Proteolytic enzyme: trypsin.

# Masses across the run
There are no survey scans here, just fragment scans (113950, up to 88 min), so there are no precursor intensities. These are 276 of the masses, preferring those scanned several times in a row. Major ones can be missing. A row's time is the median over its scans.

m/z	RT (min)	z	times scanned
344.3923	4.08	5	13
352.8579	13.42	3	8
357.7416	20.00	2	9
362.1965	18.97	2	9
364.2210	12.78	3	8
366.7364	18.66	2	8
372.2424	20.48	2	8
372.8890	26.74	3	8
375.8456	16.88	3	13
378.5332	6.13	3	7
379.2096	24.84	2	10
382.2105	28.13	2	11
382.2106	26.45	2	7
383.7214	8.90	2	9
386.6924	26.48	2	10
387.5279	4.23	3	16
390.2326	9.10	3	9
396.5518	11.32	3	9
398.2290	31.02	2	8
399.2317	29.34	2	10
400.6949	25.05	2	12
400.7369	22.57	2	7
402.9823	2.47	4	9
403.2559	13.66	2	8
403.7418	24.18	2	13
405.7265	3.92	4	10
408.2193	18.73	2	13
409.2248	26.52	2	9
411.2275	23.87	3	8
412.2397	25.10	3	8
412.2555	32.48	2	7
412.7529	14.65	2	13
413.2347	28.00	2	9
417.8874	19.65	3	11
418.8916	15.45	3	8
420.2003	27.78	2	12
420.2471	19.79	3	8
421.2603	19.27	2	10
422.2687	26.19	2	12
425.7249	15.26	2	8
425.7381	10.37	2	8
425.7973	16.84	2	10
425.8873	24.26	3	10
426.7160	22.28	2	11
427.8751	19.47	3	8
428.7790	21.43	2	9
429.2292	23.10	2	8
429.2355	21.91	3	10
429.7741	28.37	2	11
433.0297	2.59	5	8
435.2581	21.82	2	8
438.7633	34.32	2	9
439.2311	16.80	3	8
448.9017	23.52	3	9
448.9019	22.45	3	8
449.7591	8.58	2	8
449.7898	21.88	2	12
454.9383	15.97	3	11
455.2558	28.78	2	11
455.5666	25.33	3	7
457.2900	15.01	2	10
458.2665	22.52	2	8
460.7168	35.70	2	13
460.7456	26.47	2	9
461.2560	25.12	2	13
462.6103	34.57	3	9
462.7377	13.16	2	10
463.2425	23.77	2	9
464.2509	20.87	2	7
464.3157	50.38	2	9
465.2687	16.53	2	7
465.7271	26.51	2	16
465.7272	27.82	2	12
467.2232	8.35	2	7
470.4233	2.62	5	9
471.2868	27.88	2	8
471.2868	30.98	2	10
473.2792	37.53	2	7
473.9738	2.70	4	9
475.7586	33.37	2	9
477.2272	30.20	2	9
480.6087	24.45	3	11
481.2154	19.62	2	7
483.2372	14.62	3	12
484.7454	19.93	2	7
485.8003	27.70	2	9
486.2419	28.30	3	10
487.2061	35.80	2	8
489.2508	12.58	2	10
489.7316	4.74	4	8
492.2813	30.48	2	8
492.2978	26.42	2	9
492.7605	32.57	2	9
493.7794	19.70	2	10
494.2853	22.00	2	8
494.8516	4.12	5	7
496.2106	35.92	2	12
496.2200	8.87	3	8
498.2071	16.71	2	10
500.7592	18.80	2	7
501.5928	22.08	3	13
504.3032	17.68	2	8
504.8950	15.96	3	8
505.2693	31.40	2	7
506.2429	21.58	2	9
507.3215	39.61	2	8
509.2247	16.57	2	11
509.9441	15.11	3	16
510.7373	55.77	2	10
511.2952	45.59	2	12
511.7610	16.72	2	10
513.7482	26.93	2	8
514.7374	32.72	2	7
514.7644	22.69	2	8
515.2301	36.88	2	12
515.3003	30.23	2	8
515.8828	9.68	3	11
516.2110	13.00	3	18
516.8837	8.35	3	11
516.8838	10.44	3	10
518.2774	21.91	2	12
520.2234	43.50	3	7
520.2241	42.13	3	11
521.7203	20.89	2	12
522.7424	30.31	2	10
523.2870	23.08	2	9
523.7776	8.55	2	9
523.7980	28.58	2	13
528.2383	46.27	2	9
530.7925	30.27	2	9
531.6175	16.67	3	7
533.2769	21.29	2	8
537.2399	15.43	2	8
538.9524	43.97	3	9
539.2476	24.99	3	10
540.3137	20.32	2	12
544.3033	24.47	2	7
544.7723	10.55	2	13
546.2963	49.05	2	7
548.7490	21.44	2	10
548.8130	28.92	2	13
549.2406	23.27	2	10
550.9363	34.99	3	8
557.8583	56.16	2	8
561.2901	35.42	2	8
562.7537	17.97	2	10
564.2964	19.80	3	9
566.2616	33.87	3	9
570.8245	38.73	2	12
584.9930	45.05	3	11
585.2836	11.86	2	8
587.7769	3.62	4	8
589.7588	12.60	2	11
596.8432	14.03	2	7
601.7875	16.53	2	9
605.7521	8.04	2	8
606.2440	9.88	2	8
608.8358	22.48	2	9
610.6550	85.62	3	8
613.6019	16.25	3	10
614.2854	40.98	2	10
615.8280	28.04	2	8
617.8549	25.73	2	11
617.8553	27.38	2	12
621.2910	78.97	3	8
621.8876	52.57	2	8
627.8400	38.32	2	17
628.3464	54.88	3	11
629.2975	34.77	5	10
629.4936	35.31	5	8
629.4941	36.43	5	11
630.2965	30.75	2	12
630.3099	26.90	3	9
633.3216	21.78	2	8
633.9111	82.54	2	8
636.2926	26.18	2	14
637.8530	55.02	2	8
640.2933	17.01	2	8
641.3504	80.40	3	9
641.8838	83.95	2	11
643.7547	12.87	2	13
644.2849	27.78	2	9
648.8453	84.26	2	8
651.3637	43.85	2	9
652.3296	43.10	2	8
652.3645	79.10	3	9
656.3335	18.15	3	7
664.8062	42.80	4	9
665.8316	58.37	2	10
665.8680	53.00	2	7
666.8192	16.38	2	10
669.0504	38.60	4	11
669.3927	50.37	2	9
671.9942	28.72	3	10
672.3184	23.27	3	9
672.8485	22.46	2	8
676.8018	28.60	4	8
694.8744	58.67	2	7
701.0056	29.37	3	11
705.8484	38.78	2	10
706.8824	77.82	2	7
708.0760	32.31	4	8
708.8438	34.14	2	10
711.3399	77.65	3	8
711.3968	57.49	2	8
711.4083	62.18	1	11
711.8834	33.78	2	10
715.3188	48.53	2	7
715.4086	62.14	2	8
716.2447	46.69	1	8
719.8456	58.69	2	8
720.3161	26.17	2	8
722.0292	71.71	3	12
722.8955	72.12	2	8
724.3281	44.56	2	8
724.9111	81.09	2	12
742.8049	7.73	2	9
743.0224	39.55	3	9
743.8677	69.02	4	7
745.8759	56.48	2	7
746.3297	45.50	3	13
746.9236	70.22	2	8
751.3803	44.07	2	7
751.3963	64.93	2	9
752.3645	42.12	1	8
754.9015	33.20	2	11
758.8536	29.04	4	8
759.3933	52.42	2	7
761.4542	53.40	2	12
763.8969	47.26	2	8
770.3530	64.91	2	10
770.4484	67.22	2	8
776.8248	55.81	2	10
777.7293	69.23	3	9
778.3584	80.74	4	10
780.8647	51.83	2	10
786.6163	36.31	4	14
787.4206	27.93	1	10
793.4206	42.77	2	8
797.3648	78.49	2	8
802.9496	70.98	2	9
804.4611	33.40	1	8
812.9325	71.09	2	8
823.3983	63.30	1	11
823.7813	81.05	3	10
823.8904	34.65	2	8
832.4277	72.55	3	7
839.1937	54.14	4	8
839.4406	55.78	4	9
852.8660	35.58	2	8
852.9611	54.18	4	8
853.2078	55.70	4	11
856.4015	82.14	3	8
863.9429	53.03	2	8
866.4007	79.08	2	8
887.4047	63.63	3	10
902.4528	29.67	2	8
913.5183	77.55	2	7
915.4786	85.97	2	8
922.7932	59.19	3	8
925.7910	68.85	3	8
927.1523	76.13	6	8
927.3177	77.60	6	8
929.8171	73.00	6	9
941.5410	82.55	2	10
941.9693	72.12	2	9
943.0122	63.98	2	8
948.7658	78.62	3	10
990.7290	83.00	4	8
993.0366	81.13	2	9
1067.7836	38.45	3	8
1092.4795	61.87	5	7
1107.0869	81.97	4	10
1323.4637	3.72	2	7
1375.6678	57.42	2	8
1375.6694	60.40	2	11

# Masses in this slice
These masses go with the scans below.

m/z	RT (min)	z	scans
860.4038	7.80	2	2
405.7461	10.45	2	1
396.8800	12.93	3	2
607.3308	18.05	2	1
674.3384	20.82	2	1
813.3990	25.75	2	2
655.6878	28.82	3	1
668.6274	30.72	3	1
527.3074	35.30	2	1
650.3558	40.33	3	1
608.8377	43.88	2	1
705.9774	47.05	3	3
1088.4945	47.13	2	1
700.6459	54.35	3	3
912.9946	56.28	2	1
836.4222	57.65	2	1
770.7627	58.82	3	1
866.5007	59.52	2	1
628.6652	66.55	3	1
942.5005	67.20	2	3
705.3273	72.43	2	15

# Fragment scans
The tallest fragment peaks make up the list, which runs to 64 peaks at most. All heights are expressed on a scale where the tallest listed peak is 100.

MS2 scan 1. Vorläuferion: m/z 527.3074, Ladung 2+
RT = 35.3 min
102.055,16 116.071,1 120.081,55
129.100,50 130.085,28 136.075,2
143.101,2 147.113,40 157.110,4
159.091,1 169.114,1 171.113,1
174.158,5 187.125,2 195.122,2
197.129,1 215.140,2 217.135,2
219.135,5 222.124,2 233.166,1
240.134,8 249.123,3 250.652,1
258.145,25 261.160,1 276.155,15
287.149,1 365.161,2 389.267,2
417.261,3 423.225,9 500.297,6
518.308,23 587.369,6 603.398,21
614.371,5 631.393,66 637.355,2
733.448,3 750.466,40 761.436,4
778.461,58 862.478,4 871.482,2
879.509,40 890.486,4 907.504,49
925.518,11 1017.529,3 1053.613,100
Hits:
* RFITLFEK	99%
Fragment assignments:
y1	147.113
y2	276.155
y3	423.225
y5	637.355
b3	417.261
b4	518.308
b5	631.393
b6	778.461
b7	907.504
y1-NH3	130.085
y2-H2O	258.145
b2-NH3	287.149
b4-H2O	500.297
b4-H2O^2	250.652
b5-NH3	614.371
b6-NH3	761.436
a3	389.267
a5	603.398
a6	750.466
a7	879.509
precursor	1053.613
int. IT-H2O	197.129
int. IT	215.140
int. FI-CO	233.166
int. FI	261.160
immonium E	102.055
immonium F	120.081

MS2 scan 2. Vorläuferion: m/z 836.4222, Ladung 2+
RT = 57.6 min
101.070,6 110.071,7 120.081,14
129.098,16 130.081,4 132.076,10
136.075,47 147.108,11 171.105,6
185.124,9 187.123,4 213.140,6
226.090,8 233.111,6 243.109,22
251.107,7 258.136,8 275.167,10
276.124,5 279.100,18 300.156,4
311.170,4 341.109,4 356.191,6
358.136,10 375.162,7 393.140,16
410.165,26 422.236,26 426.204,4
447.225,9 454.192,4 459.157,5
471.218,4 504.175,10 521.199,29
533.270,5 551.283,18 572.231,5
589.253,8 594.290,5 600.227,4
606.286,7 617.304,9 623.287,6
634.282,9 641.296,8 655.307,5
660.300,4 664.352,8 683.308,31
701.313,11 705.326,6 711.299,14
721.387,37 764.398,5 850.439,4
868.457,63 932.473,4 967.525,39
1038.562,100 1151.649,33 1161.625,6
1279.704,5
Hits:
* YDNQIAVFGLEFQK	99%
Fragment assignments:
y3	422.236
y4	551.283
y6	721.387
y7	868.457
y8	967.525
y9	1038.562
y10	1151.649
y11	1279.704
b2	279.100
b3	393.140
b4	521.199
b5	634.282
b6	705.326
y4-H2O	533.270
y7-H2O	850.439
b4-NH3	504.175
a5	606.286
int. NQ	243.109
int. GLE	300.156
int. NQI	356.191
int. DNQ	358.136
int. FGLE	447.225
int. DNQI	471.218
immonium Q	101.070
immonium F	120.081
immonium Y	136.075

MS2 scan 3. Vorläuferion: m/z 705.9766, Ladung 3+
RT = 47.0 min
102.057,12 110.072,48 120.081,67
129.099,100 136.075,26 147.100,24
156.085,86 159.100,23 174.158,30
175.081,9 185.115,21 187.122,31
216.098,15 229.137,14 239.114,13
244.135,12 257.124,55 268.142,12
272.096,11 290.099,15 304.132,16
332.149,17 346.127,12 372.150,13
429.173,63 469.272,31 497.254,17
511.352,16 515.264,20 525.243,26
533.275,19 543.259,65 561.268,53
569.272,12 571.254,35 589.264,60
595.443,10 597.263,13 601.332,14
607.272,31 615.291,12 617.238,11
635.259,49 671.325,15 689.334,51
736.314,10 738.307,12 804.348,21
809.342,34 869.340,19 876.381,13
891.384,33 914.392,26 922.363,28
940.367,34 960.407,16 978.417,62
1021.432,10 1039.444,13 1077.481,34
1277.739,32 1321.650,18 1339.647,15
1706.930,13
Hits:
* GVM[+15.9949]GYTEDAVVSSDFLGDTH	99%
Fragment assignments:
y2	257.124
y3	372.150
y4	429.173
y6	689.334
y7	804.348
y8	891.384
y9	978.417
y10	1077.481
b3	304.132
b8	869.340
b9	940.367
b10	1039.444
y2-H2O	239.114
y6-H2O	671.325
y9-H2O	960.407
y12-H2O^2	615.291
b6-CH4SO	561.268
b9-H2O	922.363
b10-H2O	1021.432
int. SSD	290.099
int. TED	346.127
immonium H	110.072
immonium F	120.081
immonium Y	136.075

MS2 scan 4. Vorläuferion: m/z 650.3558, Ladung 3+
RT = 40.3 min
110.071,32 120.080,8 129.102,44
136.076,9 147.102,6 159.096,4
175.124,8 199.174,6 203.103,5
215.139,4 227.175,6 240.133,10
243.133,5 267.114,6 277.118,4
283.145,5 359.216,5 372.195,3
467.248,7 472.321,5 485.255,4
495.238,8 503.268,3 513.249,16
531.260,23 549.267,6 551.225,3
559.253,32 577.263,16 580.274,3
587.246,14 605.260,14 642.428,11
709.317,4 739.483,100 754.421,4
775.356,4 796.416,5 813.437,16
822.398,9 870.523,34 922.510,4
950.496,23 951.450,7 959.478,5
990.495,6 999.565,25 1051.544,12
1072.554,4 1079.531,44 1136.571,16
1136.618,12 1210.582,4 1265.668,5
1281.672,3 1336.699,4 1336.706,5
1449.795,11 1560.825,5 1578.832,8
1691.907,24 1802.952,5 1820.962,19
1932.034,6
Hits:
* KEIELAEHEMPGLIAIR	99%
Fragment assignments:
y4	472.321
y6	642.428
y7	739.483
y8	870.523
y9	999.565
y10	1136.618
y11	1265.668
y12	1336.706
y13	1449.795
y14	1578.832
y15	1691.907
y16	1820.962
b7	813.437
b8	950.496
b9	1079.531
b10	1210.582
y14-H2O	1560.825
y16-H2O	1802.952
b2-H2O	240.133
b7-NH3	796.416
a9	1051.544
int. EI-CO	215.139
int. LI	227.175
int. EI	243.133
immonium H	110.071

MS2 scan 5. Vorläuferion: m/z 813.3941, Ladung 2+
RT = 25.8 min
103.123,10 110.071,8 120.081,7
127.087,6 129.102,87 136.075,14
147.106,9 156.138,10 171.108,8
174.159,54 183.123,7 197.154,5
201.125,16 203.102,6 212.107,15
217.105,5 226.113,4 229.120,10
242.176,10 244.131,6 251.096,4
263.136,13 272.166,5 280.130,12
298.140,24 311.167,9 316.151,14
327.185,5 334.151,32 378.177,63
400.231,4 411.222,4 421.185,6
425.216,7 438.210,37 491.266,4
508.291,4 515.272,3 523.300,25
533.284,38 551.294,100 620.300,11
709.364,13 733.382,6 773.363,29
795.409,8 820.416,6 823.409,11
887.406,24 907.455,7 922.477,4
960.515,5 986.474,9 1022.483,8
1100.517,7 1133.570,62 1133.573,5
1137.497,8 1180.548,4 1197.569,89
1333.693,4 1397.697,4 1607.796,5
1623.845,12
Hits:
* EVSLPNVNPM[+15.9949]EQPR	75%
* EVSLPNVNP[+15.9949]MEQPR	10%
These differ only in where the modification sits.
Fragment assignments, assuming the first:
y3	400.231
y6	773.363
y7	887.406
y8	986.474
y9	1100.517
y10	1197.569
y12	1397.697
b2	229.120
b3	316.151
y6-CH4SO	709.364
y7-CH4SO	823.409
y8-CH4SO	922.477
y10-CH4SO	1133.573
y10-NH3	1180.548
y12-CH4SO	1333.693
b3-H2O	298.140
b4-H2O	411.222
a2	201.125
int. PNVN	425.216

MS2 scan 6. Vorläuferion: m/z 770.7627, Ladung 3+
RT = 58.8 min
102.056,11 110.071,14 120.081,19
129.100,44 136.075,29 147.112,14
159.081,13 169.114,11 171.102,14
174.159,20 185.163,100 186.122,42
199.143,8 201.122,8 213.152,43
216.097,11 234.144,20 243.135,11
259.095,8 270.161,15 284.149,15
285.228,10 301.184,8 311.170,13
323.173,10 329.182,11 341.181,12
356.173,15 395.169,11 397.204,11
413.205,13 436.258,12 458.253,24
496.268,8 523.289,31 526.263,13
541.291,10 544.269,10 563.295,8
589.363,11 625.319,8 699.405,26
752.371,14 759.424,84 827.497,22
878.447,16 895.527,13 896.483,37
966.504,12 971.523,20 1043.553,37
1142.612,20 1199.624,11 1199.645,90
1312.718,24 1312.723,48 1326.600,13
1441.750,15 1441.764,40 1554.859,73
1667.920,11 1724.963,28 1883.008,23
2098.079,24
Hits:
* VLGSASAGILEIGVFHPVDTISK	99%
Fragment assignments:
y1	147.112
y2	234.144
y5	563.295
y7	759.424
y8	896.483
y9	1043.553
y10	1142.612
y11	1199.645
y12	1312.723
y13	1441.764
y14	1554.859
y15	1667.920
y16	1724.963
y18	1883.008
y21	2098.079
y6-NH3^2	323.173
b8-H2O	625.319
a2	185.163
int. IS	201.122
int. GSA	216.097
int. LE	243.135
int. LGSA	329.182
int. PVDT	413.205
immonium E	102.056
immonium H	110.071
immonium F	120.081

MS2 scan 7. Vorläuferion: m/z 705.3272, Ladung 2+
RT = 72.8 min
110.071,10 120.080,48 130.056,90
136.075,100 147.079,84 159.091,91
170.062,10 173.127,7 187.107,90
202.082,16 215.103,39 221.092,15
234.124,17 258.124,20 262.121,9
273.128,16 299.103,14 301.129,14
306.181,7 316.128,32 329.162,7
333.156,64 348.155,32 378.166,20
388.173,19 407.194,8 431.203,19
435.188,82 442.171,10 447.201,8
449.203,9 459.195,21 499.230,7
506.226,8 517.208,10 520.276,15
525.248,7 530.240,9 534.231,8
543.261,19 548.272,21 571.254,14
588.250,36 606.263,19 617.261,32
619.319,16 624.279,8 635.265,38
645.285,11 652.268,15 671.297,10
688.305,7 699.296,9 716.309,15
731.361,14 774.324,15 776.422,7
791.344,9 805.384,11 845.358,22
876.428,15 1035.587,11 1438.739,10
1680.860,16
Hits:
* DVYGIAWASNWQ	99%
Fragment assignments:
y1	147.079
y2	333.156
y3	447.201
y4	534.231
y6	791.344
b2	215.103
b3	378.166
b4	435.188
b5	548.272
b7	805.384
b8	876.428
y2-NH3	316.128
y4-NH3	517.208
y6-NH3	774.324
y7-NH3	845.358
a2	187.107
a4	407.194
a5	520.276
int. SN	202.082
int. YG	221.092
int. AW	258.124
int. NW	301.129
int. AWA	329.162
immonium Y	136.075
immonium W	159.091

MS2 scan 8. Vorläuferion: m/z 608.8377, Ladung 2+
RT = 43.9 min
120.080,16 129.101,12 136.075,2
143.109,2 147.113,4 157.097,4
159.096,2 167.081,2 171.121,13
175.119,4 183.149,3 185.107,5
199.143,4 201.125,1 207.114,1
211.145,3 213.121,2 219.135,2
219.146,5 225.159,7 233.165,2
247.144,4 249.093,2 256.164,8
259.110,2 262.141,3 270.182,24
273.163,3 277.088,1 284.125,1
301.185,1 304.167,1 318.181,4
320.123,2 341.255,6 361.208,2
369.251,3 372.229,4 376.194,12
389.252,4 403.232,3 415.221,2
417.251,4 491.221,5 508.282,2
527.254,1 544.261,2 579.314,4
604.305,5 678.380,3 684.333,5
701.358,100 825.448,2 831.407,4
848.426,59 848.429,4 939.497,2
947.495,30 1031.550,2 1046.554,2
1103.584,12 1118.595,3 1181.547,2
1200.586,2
Hits:
* IGVVFPIDNSR	99%
Fragment assignments:
y1	175.119
y3	376.194
y4	491.221
y5	604.305
y6	701.358
y7	848.426
y8	947.495
y9	1046.554
y10	1103.584
b3	270.182
b4	369.251
y6-NH3	684.333
y7-NH3	831.407
a4	341.255
int. GV-CO	129.101
int. GV	157.097
int. PI-CO	183.149
int. VV	199.143
int. PI	211.145
int. VF	247.144
int. GVV	256.164
int. GVVF	403.232
immonium F	120.080

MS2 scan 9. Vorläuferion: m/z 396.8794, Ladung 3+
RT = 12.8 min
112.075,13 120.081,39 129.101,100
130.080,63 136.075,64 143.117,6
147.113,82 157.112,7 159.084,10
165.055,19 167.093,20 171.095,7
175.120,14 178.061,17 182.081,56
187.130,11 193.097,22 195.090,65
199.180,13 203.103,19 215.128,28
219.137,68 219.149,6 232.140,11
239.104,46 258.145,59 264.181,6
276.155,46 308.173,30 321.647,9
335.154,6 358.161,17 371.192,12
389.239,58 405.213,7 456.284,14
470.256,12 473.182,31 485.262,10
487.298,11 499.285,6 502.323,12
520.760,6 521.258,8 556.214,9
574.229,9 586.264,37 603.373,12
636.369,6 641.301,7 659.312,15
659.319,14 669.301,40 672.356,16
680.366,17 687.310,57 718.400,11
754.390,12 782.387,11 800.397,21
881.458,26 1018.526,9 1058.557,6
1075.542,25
Hits:
* LGHYDTLIQ[+0.9840]K	99%
Fragment assignments:
y1	147.113
y2	276.155
y3	389.239
y4	502.323
y5	603.373
y6	718.400
y7	881.458
y8	1018.526
y9	1075.542
b3	308.173
b5	586.264
b6	687.310
b7	800.397
y1-H2O	129.101
y2-H2O	258.145
b6-H2O	669.301
b6-H2O^2	335.154
b7-H2O	782.387
a2	143.117
a6	659.312
immonium Y	136.075

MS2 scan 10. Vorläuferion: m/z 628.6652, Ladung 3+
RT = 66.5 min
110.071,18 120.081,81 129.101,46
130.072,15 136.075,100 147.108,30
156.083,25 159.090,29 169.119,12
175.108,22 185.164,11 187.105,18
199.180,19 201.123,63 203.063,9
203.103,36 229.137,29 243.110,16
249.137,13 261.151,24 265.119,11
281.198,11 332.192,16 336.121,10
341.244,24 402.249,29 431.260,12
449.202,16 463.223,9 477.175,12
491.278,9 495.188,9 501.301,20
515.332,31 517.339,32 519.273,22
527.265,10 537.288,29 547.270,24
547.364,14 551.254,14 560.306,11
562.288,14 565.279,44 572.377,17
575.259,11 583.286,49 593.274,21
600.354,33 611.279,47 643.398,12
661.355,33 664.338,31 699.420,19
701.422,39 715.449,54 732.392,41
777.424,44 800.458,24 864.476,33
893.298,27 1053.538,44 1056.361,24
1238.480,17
Hits:
* DIANHLLFEVATEVANK	99%
Fragment assignments:
y2	261.151
y3	332.192
y4	431.260
y5	560.306
y6	661.355
y7	732.392
b5	551.254
b6	664.338
b7	777.424
b9	1053.538
b9^2	527.265
y1-H2O	129.101
a2	201.123
immonium H	110.071
immonium F	120.081

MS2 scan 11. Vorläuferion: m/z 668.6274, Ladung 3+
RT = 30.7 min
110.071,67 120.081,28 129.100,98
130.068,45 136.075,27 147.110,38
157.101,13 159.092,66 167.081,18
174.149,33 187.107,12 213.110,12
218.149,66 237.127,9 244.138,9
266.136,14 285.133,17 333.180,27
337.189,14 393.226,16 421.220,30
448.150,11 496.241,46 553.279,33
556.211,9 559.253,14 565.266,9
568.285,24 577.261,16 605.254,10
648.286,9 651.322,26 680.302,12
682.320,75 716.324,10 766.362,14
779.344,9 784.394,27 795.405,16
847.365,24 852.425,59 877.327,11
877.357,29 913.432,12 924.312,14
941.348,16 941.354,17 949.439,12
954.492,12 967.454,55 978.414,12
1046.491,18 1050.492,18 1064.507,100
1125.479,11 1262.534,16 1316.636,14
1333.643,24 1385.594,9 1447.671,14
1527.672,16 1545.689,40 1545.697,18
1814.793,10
Hits:
* PSHGWM[+15.9949]NDPNGLWYDAK	85%
Fragment assignments:
y2	218.149
y3	333.180
y4	496.241
y5	682.320
y6	795.405
y7	852.425
b8	941.354
y8-NH3	949.439
y9-NH3	1046.491
b2-H2O	167.081
b6-CH4SO	648.286
b8-CH4SO	877.357
int. PNGLW	568.285
immonium H	110.071
immonium Y	136.075
immonium W	159.092

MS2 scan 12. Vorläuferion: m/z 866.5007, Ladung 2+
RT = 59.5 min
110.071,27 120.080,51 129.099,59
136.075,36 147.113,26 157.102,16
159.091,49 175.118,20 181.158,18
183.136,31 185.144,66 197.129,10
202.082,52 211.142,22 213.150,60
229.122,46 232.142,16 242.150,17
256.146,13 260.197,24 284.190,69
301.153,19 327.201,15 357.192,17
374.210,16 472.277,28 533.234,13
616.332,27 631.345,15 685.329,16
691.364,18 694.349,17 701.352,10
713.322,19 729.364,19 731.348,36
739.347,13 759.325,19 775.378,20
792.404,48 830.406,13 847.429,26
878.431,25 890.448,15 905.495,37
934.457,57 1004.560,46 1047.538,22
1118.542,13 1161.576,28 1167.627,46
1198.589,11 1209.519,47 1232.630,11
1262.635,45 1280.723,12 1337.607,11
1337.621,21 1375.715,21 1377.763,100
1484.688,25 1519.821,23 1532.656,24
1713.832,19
Hits:
* LVAAPLYVITTQSLDK	99%
Fragment assignments:
y1	147.113
y6	691.364
y7	792.404
y8	905.495
y9	1004.560
y10	1167.627
y11	1280.723
y12	1377.763
y14	1519.821
y7-NH3	775.378
int. VAA	242.150
int. PLY	374.210
immonium Y	136.075
Looks chimeric with: SNVFADLSLYFKGNNDDNEYLR (3+), giving y1 175.118, b2 202.082, b3 301.153, y5 694.349, y10 1209.519, y11 1337.607

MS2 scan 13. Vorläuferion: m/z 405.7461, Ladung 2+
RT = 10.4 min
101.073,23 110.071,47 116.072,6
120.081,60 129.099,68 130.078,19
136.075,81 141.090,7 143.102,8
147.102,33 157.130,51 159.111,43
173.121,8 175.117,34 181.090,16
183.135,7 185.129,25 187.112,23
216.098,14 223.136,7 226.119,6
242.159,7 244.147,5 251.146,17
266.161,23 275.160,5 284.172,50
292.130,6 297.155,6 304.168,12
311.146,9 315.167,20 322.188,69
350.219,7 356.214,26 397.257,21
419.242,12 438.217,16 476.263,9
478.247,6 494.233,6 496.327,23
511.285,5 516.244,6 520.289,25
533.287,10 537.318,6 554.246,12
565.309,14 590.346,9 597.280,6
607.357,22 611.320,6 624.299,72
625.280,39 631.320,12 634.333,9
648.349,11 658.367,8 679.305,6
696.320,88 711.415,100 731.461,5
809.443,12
Hits:
* VSQVIHK	95%
Fragment assignments:
y2	284.172
y3	397.257
y4	496.327
y6	711.415
y6^2	356.214
b3	315.167
y2-H2O	266.161
y5-NH3	607.357
b3-H2O	297.155
a2	159.111
int. VIH	350.219
immonium H	110.071

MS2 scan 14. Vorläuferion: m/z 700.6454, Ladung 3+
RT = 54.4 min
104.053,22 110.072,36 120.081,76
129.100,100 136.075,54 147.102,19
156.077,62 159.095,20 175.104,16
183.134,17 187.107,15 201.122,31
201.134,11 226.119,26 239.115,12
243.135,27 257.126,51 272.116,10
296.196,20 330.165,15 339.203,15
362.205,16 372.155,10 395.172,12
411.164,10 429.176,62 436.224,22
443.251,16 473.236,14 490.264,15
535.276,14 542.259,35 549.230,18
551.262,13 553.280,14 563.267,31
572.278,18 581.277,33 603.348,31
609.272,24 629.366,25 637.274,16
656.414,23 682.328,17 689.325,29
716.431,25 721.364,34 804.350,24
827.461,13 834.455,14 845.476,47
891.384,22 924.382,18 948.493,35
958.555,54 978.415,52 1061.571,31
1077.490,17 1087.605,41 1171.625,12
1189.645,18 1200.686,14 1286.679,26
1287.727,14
Against scan 3, the neutral mass is about 15.99 Da lighter. The peaks in common include scan 3's y2, y3, y4, y6, y7, y8, y9 and y10. Moved by the same mass: that scan's b9 to 924.382.
Hits:
* GVMGYTEDAVVSSDFLGDTH	99%
Fragment assignments:
y1	156.077
y2	257.126
y3	372.155
y4	429.176
y5	542.259
y6	689.325
y7	804.350
y8	891.384
y9	978.415
y10	1077.490
b6	609.272
b9	924.382
y2-H2O	239.115
y4-H2O	411.164
a2	129.100
a6	581.277
int. VS	187.107
immonium M	104.053
immonium H	110.072
immonium F	120.081
immonium Y	136.075

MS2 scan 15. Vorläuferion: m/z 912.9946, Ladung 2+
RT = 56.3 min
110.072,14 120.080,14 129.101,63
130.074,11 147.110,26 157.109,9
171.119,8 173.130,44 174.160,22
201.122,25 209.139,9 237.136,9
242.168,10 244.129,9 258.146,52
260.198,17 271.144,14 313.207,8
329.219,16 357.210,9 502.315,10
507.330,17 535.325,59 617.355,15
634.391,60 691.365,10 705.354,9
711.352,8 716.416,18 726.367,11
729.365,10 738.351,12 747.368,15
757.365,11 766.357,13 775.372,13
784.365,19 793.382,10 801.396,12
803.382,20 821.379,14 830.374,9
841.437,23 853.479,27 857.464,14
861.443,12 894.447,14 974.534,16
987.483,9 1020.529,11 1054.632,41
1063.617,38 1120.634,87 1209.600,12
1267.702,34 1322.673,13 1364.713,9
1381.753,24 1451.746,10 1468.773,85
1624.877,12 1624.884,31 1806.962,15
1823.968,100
Hits:
* SIGVSNFGPLHVDELLK	99%
Fragment assignments:
y2	260.198
y4	502.315
y5	617.355
y6	716.416
y7	853.479
y9	1063.617
y10	1120.634
y11	1267.702
y12	1381.753
y12^2	691.365
y13	1468.773
y15	1624.877
b2	201.122
b3	258.146
b4	357.210
b7	705.354
y1-H2O	129.101
y12-NH3	1364.713
y13-NH3	1451.746
y13-NH3^2	726.367
b9-H2O	841.437
a2	173.130
a4	329.219
int. HV-CO	209.139
int. HV	237.136
int. GVS	244.129
immonium H	110.072
immonium F	120.080

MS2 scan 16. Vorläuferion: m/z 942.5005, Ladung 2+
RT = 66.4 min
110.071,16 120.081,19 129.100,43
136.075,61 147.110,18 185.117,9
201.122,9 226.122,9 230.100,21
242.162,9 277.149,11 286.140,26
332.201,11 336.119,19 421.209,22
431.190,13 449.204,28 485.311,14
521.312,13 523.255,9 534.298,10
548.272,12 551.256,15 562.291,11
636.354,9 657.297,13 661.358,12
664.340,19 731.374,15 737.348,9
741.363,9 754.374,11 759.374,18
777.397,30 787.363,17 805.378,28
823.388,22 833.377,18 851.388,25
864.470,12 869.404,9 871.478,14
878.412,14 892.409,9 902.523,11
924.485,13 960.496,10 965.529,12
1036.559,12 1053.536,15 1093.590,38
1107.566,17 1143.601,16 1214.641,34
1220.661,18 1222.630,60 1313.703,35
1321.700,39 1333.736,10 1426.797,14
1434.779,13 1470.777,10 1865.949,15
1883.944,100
The same neutral mass as scan 10, in a different charge state and at about the same time. The peaks in common include that scan's b5, b6, b9 and y6.
Hits:
* DIANHLLFEVATEVANK	90%
Fragment assignments:
y6	661.358
y9	960.496
y10	1107.566
y11	1220.661
y12	1333.736
y13	1470.777
b5	551.256
b6	664.340
b8	924.485
b9	1053.536
y1-H2O	129.100
a2	201.122
immonium H	110.071
immonium F	120.081

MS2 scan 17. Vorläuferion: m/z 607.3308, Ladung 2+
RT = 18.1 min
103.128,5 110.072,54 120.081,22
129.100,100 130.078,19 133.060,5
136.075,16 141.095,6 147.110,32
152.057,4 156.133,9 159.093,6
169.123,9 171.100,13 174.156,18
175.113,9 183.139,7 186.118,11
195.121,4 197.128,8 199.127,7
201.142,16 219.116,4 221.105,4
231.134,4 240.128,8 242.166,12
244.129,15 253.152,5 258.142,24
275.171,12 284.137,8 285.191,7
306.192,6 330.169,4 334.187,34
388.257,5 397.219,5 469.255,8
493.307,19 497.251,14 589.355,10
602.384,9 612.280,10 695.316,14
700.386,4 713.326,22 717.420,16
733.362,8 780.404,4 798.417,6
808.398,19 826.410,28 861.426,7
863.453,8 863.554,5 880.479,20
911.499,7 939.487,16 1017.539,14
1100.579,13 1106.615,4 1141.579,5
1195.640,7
Hits:
* [+26.0157]-LGHYDTLIQK	80%
Fragment assignments:
y2	275.171
y3	388.257
y5	602.384
y6	717.420
y7	880.479
y8	1017.539
b2	197.128
b3	334.187
b4	497.251
b5	612.280
b6	713.326
b7	826.410
b8	939.487
y2-NH3	258.142
y6-NH3	700.386
y7-NH3	863.453
b6-H2O	695.316
b7-H2O	808.398
a3	306.192
a4	469.255
a7	798.417
a8	911.499
int. DTL	330.169
immonium H	110.072
immonium Y	136.075

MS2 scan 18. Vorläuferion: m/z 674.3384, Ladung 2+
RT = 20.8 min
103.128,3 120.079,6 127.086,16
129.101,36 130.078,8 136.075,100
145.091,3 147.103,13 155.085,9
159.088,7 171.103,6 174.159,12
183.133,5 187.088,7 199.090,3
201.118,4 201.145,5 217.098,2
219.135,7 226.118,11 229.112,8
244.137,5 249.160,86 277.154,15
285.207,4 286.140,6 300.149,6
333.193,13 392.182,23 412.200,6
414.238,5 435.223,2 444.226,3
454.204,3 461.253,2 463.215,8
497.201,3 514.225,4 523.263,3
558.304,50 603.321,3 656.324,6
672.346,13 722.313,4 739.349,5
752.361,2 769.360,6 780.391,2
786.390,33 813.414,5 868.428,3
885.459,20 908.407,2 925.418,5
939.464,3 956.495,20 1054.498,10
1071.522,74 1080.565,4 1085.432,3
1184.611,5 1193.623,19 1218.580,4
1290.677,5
Hits:
* YIDAVNNPQWK	99%
Fragment assignments:
y2	333.193
y3	461.253
y4	558.304
y5	672.346
y6	786.390
y7	885.459
y8	956.495
y9	1071.522
y10	1184.611
b2	277.154
b3	392.182
b4	463.215
y3-NH3	444.226
y6-NH3	769.360
y7-NH3	868.428
y8-NH3	939.464
y9-NH3	1054.498
a2	249.160
a4	435.223
int. PQ	226.118
int. DAV	286.140
int. PQW	412.200
int. NNPQ	454.204
immonium Y	136.075

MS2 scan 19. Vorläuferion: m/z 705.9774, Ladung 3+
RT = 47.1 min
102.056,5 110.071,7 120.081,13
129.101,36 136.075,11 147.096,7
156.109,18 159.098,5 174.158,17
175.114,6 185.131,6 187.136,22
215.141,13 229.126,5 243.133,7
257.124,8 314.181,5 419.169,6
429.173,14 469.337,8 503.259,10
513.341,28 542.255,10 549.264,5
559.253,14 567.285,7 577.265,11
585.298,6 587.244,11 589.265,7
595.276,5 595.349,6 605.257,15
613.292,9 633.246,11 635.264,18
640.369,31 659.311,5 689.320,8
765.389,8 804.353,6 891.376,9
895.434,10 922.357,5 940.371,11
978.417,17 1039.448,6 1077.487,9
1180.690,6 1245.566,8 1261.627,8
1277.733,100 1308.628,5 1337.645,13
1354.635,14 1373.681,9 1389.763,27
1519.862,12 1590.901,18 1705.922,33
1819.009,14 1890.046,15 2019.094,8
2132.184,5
Same precursor as scan 3 and at about the same time. Recurring here: scan 3's b10, y2, y4, y6, y7, y8, y9 and y10.
Hits:
* GVM[+15.9949]GYTEDAVVSSDFLGDTH	90%
Fragment assignments:
y2	257.124
y4	429.173
y5	542.255
y6	689.320
y7	804.353
y8	891.376
y9	978.417
y10	1077.487
b9	940.371
b10	1039.448
b9-H2O	922.357
a2	129.101
immonium E	102.056
immonium H	110.071
immonium F	120.081
immonium Y	136.075

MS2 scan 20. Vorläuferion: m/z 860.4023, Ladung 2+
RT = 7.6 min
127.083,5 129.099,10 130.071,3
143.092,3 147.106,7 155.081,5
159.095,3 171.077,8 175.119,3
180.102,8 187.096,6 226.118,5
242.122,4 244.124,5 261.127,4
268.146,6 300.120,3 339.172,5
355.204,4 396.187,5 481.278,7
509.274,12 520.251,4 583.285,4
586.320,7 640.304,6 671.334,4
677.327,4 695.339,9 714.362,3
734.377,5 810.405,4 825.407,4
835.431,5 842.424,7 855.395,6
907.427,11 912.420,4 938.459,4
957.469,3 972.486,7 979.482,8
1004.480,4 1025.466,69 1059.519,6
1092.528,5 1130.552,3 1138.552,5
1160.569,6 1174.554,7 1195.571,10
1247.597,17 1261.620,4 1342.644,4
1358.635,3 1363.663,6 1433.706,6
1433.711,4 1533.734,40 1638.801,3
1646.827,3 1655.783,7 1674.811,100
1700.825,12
Hits: no reliable match

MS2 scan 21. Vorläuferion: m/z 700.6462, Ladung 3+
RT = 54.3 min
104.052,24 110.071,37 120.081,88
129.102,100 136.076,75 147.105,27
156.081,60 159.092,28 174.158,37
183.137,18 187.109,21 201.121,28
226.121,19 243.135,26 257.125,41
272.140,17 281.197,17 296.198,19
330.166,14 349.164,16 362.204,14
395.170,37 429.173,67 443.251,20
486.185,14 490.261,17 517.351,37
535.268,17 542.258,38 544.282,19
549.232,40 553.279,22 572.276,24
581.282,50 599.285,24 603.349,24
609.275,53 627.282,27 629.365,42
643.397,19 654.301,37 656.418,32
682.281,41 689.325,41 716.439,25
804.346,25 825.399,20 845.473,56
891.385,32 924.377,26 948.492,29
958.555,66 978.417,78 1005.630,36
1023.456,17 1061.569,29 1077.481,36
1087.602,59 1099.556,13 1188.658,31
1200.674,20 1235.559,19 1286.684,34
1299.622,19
Same precursor as scan 14 and at about the same time. Recurring here: that scan's y2, y4, y5, y6, y7, y8, y9 and y10.
Hits:
* GVMGYTEDAVVSSDFLGDTH	99%
Fragment assignments:
y2	257.125
y4	429.173
y5	542.258
y6	689.325
y7	804.346
y8	891.385
y9	978.417
y10	1077.481
b6	609.275
b9	924.377
b10	1023.456
a2	129.102
immonium M	104.052
immonium H	110.071
immonium F	120.081
immonium Y	136.076

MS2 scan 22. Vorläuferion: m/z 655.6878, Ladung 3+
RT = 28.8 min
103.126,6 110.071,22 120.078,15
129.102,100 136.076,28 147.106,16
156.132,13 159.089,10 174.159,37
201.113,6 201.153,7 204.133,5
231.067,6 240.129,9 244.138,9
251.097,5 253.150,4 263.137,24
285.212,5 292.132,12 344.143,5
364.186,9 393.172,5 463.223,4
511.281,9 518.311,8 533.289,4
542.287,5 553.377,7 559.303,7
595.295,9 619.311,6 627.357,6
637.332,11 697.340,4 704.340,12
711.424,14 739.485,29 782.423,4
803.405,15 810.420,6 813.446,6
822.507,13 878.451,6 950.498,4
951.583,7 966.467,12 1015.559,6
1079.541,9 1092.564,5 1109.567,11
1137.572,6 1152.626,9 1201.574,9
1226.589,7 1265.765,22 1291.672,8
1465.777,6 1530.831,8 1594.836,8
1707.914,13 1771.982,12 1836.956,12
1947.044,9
Relative to scan 4, the neutral mass is about 16.00 Da heavier. The peaks in common include that scan's b7, b8, b9 and y7. Moved by the same mass: that scan's b10 to 1226.589, y9 to 1015.559, y10 to 1152.626, y13 to 1465.777, y14 to 1594.836.
Hits:
* KEIELAEHEM[+15.9949]PGLIAIR	99%
Fragment assignments:
y7	739.485
y9	1015.559
y10	1152.626
y13	1465.777
y14	1594.836
y15	1707.914
y16	1836.956
b7	813.446
b8	950.498
b9	1079.541
b10	1226.589
y14-CH4SO	1530.831
immonium H	110.071

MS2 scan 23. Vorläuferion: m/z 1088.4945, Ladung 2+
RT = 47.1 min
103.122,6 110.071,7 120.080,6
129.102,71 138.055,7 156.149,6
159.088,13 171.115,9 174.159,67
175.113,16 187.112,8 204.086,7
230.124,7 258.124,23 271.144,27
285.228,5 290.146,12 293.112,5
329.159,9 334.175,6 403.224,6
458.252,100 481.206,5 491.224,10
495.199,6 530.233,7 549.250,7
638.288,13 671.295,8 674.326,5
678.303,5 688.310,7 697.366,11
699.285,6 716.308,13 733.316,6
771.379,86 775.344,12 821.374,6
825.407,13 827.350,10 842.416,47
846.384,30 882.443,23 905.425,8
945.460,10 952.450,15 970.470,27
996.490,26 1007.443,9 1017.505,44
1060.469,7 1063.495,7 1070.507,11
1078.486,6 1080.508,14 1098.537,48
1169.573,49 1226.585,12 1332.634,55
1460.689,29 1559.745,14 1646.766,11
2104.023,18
Hits:
* AWASNWQYAQQAPTDPWR	90%
Fragment assignments:
y3	458.252
y5	674.326
y6	771.379
y7	842.416
y8	970.470
y9	1098.537
y10	1169.573
y11	1332.634
y12	1460.689
y13	1646.766
b2	258.124
b3	329.159
b5	530.233
b6	716.308
b8	1007.443
b9	1078.486
y8-H2O	952.450
y9-H2O	1080.508
b6-NH3	699.285
b7-NH3	827.350
b9-H2O	1060.469
int. QYAQ	491.224
int. WQYA	549.250

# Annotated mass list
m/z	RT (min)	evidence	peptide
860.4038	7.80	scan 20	unknown
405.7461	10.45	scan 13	VSQVIHK
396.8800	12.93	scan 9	LGHYDTLIQ[+0.9840]K
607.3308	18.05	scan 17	[+26.0157]-LGHYDTLIQK (uncertain)
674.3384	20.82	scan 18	YIDAVNNPQWK
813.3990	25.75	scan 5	EVSLPNVNPM[+15.9949]EQPR (site uncertain)
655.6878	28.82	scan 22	KEIELAEHEM[+15.9949]PGLIAIR
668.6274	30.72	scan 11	PSHGWM[+15.9949]NDPNGLWYDAK
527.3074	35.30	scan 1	RFITLFEK
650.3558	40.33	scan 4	KEIELAEHEMPGLIAIR
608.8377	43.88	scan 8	IGVVFPIDNSR
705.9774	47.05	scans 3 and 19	GVM[+15.9949]GYTEDAVVSSDFLGDTH
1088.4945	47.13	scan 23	AWASNWQYAQQAPTDPWR
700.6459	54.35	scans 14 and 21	GVMGYTEDAVVSSDFLGDTH
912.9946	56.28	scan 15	SIGVSNFGPLHVDELLK
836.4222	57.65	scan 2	YDNQIAVFGLEFQK
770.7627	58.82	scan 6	VLGSASAGILEIGVFHPVDTISK
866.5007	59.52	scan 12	LVAAPLYVITTQSLDK
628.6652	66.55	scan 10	DIANHLLFEVATEVANK
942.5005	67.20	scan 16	DIANHLLFEVATEVANK
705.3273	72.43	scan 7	DVYGIAWASNWQ